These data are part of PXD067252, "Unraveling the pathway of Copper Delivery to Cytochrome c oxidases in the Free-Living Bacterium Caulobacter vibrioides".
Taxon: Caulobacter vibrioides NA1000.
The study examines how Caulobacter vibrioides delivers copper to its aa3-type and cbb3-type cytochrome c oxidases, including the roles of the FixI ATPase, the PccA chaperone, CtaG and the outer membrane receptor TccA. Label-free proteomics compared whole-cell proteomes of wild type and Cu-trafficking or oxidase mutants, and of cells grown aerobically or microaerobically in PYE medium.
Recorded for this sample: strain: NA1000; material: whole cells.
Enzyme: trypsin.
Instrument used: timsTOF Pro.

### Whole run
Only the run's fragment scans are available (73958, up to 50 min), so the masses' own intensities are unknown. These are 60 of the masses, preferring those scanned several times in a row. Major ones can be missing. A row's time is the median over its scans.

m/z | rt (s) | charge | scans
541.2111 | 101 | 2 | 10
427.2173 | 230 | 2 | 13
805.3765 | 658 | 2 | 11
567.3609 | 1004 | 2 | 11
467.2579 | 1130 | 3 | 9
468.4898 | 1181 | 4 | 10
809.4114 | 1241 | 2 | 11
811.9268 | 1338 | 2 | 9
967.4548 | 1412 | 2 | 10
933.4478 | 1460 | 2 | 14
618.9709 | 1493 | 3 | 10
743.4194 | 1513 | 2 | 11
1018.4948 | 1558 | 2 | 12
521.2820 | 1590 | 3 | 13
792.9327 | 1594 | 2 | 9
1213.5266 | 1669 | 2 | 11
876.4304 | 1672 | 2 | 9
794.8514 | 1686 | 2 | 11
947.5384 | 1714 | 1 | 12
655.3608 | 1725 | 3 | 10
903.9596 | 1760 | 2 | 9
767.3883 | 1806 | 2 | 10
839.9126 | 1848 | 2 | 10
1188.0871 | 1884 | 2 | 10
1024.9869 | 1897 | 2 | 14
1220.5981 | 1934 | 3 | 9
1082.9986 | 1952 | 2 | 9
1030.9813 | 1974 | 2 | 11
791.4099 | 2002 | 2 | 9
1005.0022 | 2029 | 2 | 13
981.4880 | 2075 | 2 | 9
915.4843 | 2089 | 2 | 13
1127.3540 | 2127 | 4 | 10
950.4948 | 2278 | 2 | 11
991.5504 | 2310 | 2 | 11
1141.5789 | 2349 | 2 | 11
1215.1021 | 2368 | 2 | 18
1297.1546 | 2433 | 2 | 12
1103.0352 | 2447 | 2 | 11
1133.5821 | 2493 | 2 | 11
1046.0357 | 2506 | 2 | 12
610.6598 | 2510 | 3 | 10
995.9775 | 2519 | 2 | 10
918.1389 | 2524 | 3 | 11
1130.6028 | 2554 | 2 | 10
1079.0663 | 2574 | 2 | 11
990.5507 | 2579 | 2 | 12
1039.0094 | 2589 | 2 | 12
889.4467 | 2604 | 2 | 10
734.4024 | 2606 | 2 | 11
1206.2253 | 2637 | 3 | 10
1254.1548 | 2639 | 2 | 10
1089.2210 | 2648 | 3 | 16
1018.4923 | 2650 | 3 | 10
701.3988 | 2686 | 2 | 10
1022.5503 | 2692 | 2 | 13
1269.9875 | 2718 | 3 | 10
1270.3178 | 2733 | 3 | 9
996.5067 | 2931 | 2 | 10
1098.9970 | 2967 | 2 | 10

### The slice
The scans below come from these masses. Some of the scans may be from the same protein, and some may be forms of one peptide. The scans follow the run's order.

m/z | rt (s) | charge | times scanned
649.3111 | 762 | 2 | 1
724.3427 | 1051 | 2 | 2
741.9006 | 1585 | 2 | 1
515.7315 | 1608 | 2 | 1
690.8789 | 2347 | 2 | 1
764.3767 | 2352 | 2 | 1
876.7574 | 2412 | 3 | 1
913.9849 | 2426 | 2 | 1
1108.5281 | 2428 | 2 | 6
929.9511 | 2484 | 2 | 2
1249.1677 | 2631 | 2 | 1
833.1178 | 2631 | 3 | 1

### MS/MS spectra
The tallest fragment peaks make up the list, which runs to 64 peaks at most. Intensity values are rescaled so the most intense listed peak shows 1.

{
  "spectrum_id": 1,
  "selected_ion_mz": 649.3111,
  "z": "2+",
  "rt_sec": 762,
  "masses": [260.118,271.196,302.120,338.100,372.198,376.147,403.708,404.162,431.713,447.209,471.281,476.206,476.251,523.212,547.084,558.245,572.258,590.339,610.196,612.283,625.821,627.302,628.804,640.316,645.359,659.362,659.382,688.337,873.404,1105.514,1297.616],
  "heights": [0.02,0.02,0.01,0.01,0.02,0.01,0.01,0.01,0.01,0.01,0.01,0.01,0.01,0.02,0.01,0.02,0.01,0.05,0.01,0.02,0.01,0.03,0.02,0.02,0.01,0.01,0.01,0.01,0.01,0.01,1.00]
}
Top candidate: TMTSATDTTGRR (prob. 60%)
Protein: TonB-dependent receptor (CCNA_00573, A0A0H3C423), if the peptide is right
Fragment matches: 403.708 [y7 2+], 471.281 [y4-H2O], 590.339 [y5], 640.316 [precursor-H2O 2+], 688.337 [y6-NH3], 1105.514 [b11-H2O], 1297.616 [precursor]

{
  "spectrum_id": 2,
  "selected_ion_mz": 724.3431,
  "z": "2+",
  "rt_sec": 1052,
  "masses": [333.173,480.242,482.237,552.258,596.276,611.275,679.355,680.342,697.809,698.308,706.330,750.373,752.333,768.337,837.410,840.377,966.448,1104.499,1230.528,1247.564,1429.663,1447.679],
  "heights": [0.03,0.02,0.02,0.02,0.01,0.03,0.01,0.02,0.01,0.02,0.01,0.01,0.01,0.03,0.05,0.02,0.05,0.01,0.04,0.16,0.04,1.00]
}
Top candidate: TVGSHESAAQFDAK (prob. 99%)
Protein: TonB-dependent receptor (CCNA_00573, A0A0H3C423)
Fragment matches: 333.173 [y3], 480.242 [y4], 482.237 [b5], 552.258 [y10 2+], 611.275 [b6], 698.308 [b7], 750.373 [y7], 837.410 [y8], 840.377 [b9], 966.448 [y9], 1230.528 [b12], 1247.564 [y12], 1447.679 [precursor]

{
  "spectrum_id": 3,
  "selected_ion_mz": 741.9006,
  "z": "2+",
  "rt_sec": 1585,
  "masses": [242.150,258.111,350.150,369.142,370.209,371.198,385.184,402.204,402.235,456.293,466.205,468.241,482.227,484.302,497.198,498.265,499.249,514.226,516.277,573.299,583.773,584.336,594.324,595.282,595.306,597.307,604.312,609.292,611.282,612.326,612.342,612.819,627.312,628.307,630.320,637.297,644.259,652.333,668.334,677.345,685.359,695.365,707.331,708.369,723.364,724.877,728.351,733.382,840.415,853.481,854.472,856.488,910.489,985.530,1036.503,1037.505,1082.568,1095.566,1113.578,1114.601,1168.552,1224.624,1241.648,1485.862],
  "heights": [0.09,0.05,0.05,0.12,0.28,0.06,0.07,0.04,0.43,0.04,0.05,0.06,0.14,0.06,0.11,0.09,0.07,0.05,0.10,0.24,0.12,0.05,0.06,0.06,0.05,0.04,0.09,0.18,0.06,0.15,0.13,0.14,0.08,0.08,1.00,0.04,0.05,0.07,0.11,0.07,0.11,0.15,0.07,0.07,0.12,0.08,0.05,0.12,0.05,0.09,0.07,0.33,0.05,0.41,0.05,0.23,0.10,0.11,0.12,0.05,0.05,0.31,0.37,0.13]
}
Top candidate: LQQQELIGGNPTGK (prob. 99%)
Protein: TonB-dependent receptor (CCNA_00573, A0A0H3C423)
Fragment matches: 242.150 [b2], 370.209 [b3], 385.184 [int(QQQ)], 402.235 [y4], 498.265 [b4], 499.249 [y5-NH3], 514.226 [int(QQQE)], 516.277 [y5], 573.299 [y6], 612.326 [y12-H2O 2+], 612.819 [y12-NH3 2+], 627.312 [b5], 630.320 [y7], 685.359 [y13 2+], 723.364 [b6-NH3], 733.382 [precursor-NH3 2+], 853.481 [b7], 856.488 [y9], 985.530 [y10], 1224.624 [y12-NH3], 1241.648 [y12]

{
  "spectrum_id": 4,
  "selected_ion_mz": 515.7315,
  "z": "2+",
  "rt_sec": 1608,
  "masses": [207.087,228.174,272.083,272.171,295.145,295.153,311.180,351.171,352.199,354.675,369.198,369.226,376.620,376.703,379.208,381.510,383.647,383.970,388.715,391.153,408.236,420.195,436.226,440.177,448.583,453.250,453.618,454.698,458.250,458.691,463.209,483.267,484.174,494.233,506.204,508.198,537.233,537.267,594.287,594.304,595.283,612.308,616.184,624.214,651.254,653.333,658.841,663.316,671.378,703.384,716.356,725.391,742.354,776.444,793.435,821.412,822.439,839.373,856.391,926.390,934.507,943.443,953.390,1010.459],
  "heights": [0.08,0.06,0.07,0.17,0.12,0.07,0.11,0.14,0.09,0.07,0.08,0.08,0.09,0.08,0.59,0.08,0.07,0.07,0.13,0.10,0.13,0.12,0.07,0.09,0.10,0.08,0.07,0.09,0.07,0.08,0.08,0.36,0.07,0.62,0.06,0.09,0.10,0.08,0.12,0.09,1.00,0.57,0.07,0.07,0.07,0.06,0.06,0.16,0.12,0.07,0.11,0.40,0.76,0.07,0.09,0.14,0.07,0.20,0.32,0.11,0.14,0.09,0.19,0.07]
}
Top candidate: SSNFTDGFR (prob. 99%)
Protein: TonB-dependent receptor (CCNA_00573, A0A0H3C423)
Fragment matches: 272.083 [b3-NH3], 379.208 [y3], 420.195 [y7-NH3 2+], 463.209 [y8-H2O 2+], 494.233 [y4], 537.233 [b5], 595.283 [y5], 742.354 [y6], 839.373 [y7-NH3], 856.391 [y7], 926.390 [y8-NH3], 943.443 [y8]
Looks chimeric with: GGAHITGGGLIENPPR [z=3] - 272.171 [y2], 369.226 [y3], 436.226 [b5], 483.267 [y4], 612.308 [y5], 725.391 [y6], 934.507 [b11]

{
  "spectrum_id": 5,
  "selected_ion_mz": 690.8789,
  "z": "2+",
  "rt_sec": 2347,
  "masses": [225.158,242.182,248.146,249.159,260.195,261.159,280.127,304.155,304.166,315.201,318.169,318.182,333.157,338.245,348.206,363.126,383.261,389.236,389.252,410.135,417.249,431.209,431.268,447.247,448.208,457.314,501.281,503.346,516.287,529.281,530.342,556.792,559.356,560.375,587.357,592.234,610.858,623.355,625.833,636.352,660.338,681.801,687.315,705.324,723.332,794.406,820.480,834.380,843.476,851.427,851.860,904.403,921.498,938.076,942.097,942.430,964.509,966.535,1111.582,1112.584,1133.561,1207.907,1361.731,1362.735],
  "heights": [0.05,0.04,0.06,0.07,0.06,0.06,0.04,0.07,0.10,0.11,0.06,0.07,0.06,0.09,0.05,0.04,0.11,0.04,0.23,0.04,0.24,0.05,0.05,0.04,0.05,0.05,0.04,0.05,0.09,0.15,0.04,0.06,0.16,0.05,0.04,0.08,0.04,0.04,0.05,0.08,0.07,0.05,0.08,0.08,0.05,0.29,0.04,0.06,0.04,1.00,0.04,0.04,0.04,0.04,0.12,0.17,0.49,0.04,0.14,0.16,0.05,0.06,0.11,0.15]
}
Top candidate: LGVFLGGGYQELK (prob. 99%)
Protein: TonB-dependent receptor (CCNA_00573, A0A0H3C423)
Fragment matches: 242.182 [a3], 260.195 [y2], 304.166 [int(GVF)], 318.182 [int(FLG)], 389.236 [y3], 389.252 [a4], 417.249 [b4], 530.342 [b5], 587.357 [b6], 625.833 [y12-NH3 2+], 794.406 [y7], 851.427 [y8], 964.509 [y9], 1111.582 [y10], 1112.584 [y10 isotope]

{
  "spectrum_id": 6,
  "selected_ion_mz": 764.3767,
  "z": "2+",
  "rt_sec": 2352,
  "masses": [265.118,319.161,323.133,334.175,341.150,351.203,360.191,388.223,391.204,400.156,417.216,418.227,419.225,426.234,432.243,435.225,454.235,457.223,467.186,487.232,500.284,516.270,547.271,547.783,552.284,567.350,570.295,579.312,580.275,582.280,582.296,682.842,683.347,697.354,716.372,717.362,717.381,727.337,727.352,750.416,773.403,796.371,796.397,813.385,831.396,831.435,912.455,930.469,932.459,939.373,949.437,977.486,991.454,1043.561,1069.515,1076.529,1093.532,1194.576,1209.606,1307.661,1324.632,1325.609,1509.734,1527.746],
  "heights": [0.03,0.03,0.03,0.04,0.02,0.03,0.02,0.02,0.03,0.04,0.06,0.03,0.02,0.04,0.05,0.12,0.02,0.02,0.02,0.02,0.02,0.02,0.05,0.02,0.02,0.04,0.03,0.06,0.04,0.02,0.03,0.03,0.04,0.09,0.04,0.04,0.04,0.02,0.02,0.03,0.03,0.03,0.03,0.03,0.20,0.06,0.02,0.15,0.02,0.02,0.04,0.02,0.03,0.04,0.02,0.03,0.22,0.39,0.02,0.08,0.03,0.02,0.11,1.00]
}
Top candidate: YGLTYVDHFLDGK (prob. 99%)
Protein: TonB-dependent receptor (CCNA_00573, A0A0H3C423)
Fragment matches: 265.118 [int(TY)], 319.161 [y3], 334.175 [b3], 417.216 [b4-H2O], 432.243 [y4], 435.225 [b4], 457.223 [y8-NH3 2+], 547.271 [y9 2+], 579.312 [y5], 580.275 [b5-H2O], 682.842 [y12 2+], 683.347 [y12 2+ isotope], 697.354 [b6], 716.372 [y6], 813.385 [y7-H2O], 831.396 [y7], 912.455 [y8-H2O], 930.469 [y8], 949.437 [b8], 1093.532 [y9], 1194.576 [y10], 1209.606 [b10], 1307.661 [y11], 1324.632 [b11], 1527.746 [precursor]

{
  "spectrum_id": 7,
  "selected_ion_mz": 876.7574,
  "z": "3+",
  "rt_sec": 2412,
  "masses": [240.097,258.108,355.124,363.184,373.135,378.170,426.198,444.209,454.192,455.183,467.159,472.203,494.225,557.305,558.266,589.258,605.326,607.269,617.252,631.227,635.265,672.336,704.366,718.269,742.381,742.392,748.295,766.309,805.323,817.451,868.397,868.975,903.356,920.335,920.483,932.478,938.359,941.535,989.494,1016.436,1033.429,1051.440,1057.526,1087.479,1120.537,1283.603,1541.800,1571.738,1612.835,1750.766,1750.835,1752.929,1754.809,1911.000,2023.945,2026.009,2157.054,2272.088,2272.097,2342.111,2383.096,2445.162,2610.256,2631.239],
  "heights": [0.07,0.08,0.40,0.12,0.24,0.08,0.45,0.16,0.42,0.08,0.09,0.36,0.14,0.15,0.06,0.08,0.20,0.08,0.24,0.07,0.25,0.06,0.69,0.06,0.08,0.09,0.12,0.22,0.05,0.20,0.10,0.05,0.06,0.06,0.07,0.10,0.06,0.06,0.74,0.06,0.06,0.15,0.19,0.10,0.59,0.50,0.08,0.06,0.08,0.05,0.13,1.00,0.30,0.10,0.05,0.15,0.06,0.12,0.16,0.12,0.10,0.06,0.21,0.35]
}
Top candidate: SPTADMDAGGLAGTVNIDTVHPFDVK (prob. 90%)
Protein: TonB-dependent receptor (CCNA_00573, A0A0H3C423)
Fragment matches: 363.184 [y6-NH3 2+], 444.209 [a5], 454.192 [b5-H2O], 472.203 [b5], 605.326 [y5], 718.269 [b7], 742.392 [y6], 903.356 [b10], 920.483 [y18 2+], 1016.436 [b11], 1057.526 [y9], 1087.479 [b12], 1541.800 [y14], 1571.738 [b17], 1612.835 [y15], 1911.000 [y19], 2023.945 [b21], 2026.009 [y20], 2157.054 [y21], 2272.088 [y22], 2383.096 [b24]

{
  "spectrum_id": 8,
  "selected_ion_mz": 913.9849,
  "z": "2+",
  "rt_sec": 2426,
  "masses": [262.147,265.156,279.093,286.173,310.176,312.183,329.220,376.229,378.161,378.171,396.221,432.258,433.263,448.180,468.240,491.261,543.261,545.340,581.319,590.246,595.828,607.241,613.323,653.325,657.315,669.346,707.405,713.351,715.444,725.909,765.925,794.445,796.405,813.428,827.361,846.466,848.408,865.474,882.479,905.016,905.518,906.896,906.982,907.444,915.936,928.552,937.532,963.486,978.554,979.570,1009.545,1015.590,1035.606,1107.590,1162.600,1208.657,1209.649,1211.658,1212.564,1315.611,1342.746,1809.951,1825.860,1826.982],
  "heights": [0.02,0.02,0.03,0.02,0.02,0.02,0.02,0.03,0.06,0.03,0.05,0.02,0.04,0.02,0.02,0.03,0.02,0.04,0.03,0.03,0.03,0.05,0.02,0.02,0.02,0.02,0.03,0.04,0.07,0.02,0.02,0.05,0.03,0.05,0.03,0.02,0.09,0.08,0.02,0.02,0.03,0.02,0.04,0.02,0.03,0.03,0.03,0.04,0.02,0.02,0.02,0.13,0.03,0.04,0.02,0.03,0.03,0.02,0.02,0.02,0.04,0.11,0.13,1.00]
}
Top candidate: YDVIQTELASGIQVYK (prob. 90%)
Protein: TonB-dependent receptor (CCNA_00573, A0A0H3C423)
Fragment matches: 279.093 [b2], 310.176 [y2], 378.161 [b3], 595.828 [y11-H2O 2+], 707.405 [y6], 765.925 [y14-H2O 2+], 794.445 [y7], 865.474 [y8], 978.554 [y9], 1107.590 [y10], 1208.657 [y11]

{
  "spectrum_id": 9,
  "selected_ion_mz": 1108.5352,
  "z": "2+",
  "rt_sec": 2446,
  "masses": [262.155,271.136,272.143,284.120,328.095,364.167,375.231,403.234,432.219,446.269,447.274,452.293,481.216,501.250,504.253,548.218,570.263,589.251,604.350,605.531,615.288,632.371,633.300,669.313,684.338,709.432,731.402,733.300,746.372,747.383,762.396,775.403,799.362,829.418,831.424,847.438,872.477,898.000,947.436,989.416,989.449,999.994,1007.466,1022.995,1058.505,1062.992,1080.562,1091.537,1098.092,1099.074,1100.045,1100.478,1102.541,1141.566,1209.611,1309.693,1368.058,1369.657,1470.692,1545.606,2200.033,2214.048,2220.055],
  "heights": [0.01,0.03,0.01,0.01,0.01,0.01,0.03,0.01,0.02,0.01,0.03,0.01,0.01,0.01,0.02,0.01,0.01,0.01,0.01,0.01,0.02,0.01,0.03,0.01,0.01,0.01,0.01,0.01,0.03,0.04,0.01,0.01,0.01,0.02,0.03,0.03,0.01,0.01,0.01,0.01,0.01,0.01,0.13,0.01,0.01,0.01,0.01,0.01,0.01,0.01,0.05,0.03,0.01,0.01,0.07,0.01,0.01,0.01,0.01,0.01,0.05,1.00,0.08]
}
Top candidate: NGVFSQLTC(cam)PTSYESVALSR (prob. 99%)
Protein: TonB-dependent receptor (CCNA_00573, A0A0H3C423)
Fragment matches: 262.155 [y2], 271.136 [b3], 375.231 [y3], 446.269 [y4], 615.288 [b6-H2O], 632.371 [y6], 633.300 [b6], 746.372 [b7], 829.418 [b8-H2O], 847.438 [b8], 989.449 [b9-H2O], 1007.466 [b9], 1022.995 [y18 2+], 1100.045 [precursor-NH3 2+], 1209.611 [y11], 1369.657 [y12], 1470.692 [y13]

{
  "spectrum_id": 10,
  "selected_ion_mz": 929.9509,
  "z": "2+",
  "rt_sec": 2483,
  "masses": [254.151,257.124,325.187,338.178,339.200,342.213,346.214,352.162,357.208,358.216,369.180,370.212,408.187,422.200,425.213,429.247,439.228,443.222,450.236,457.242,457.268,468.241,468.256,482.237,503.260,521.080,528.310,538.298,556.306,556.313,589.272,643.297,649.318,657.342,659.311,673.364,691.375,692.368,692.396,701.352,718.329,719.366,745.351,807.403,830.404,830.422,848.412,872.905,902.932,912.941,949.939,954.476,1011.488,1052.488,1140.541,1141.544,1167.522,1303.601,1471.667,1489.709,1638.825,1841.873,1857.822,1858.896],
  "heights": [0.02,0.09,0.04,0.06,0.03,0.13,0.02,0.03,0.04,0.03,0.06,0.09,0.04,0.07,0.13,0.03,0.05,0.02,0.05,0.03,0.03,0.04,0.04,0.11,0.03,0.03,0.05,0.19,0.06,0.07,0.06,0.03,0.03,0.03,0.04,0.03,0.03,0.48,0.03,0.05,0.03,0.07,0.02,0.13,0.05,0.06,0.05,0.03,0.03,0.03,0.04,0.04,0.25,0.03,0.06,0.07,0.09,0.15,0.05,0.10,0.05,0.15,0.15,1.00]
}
Top candidate: AQGISVYEGFDPLGSYR (prob. 99%)
Protein: TonB-dependent receptor (CCNA_00573, A0A0H3C423)
Fragment matches: 257.124 [b3], 338.178 [y2], 342.213 [a4], 370.212 [b4], 408.187 [y3-NH3], 425.213 [y3], 429.247 [a5], 439.228 [b5-H2O], 457.242 [b5], 482.237 [y4], 528.310 [a6], 538.298 [b6-H2O], 556.306 [b6], 643.297 [y11-H2O 2+], 691.375 [a7], 692.368 [y6], 701.352 [b7-H2O], 719.366 [b7], 745.351 [y13 2+], 807.403 [y7], 830.404 [y15 2+], 848.412 [b8], 954.476 [y8], 1011.488 [y9], 1052.488 [b10], 1140.541 [y10], 1141.544 [y10 isotope], 1167.522 [b11], 1303.601 [y11], 1471.667 [y13-H2O], 1489.709 [y13], 1858.896 [precursor]

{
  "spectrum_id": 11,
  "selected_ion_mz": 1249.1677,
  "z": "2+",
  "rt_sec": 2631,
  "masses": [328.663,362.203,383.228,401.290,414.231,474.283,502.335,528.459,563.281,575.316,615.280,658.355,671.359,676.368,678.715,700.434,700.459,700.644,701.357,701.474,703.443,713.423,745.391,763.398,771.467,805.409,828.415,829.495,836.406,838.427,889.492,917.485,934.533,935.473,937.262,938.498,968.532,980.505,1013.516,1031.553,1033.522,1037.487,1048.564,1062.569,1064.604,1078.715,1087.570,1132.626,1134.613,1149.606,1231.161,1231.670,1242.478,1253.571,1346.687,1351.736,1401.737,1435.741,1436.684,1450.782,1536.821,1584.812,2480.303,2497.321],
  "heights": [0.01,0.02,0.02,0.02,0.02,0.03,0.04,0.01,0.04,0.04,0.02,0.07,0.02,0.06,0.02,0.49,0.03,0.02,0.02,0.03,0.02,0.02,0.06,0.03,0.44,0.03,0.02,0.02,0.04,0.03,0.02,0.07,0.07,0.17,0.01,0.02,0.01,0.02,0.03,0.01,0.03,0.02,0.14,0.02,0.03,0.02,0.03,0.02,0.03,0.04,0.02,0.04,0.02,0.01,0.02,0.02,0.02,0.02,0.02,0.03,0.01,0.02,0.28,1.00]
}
Top candidate: NVIFTTSTALTNTAQYAPTTLIR (prob. 99%)
Protein: TonB-dependent receptor (CCNA_00573, A0A0H3C423)
Fragment matches: 401.290 [y3], 502.335 [y4], 575.316 [b5], 658.355 [b6-H2O], 676.368 [b6], 700.434 [y6], 745.391 [b7-H2O], 763.398 [b7], 771.467 [y7], 917.485 [b9-H2O], 934.533 [y8], 935.473 [b9], 1031.553 [b10-NH3], 1048.564 [b10], 1149.606 [b11], 1346.687 [b13-H2O], 1435.741 [b14], 2497.321 [precursor]

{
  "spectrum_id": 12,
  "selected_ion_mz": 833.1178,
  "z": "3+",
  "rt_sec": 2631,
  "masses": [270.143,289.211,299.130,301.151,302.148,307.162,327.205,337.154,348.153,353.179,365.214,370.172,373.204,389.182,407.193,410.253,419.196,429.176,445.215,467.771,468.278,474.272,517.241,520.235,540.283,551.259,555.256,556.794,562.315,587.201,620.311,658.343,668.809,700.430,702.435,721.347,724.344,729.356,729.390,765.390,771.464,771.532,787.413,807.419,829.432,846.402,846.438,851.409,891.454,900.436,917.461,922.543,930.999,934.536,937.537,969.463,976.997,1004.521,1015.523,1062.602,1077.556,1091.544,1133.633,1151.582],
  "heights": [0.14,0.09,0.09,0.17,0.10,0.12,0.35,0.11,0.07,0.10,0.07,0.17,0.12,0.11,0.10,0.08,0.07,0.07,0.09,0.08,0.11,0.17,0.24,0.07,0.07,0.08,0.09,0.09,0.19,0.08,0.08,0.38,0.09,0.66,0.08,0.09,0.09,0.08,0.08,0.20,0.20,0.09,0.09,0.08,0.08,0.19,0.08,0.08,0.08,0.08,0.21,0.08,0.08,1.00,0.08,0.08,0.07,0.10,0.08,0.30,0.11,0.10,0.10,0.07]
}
The same neutral mass as scan 11, at another charge and at about the same time. Recurring here: scan 11's y6, y7 and y8.
Top candidate: NVIFTTSTALTNTAQYAPTTLIR (prob. 90%)
Protein: TonB-dependent receptor (CCNA_00573, A0A0H3C423)
Fragment matches: 270.143 [int(APT)], 301.151 [int(TAQ)], 327.205 [b3], 467.771 [y8 2+], 474.272 [b4], 658.343 [b6-H2O], 700.430 [y6], 771.464 [y7], 846.438 [b8-H2O], 917.461 [b9-H2O], 934.536 [y8], 1062.602 [y9], 1077.556 [y20-NH3 2+], 1133.633 [y10]

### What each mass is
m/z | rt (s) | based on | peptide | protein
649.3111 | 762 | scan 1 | TMTSATDTTGRR (uncertain) | TonB-dependent receptor (A0A0H3C423), if the peptide is right
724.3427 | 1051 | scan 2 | TVGSHESAAQFDAK | TonB-dependent receptor (A0A0H3C423)
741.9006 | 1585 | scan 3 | LQQQELIGGNPTGK | TonB-dependent receptor (A0A0H3C423)
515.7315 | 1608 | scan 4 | SSNFTDGFR | TonB-dependent receptor (A0A0H3C423)
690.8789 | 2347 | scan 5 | LGVFLGGGYQELK | TonB-dependent receptor (A0A0H3C423)
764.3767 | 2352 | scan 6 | YGLTYVDHFLDGK | TonB-dependent receptor (A0A0H3C423)
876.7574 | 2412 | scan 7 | SPTADMDAGGLAGTVNIDTVHPFDVK | TonB-dependent receptor (A0A0H3C423)
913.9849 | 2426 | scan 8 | YDVIQTELASGIQVYK | TonB-dependent receptor (A0A0H3C423)
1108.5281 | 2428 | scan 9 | NGVFSQLTC(cam)PTSYESVALSR | TonB-dependent receptor (A0A0H3C423)
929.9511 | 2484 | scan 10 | AQGISVYEGFDPLGSYR | TonB-dependent receptor (A0A0H3C423)
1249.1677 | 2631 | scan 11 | NVIFTTSTALTNTAQYAPTTLIR | TonB-dependent receptor (A0A0H3C423)
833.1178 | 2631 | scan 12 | NVIFTTSTALTNTAQYAPTTLIR | TonB-dependent receptor (A0A0H3C423)

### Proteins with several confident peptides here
- Scans 2, 3, 4, 5, 6, 7, 8, 9, 10, 11 and 12: 10 peptides of TonB-dependent receptor (CCNA_00573, A0A0H3C423). These scans cover residues 162-212, 222-261, 428-450, 460-473, 550-566 and 728-747 of its 923 residues. Scan 1 may belong here too.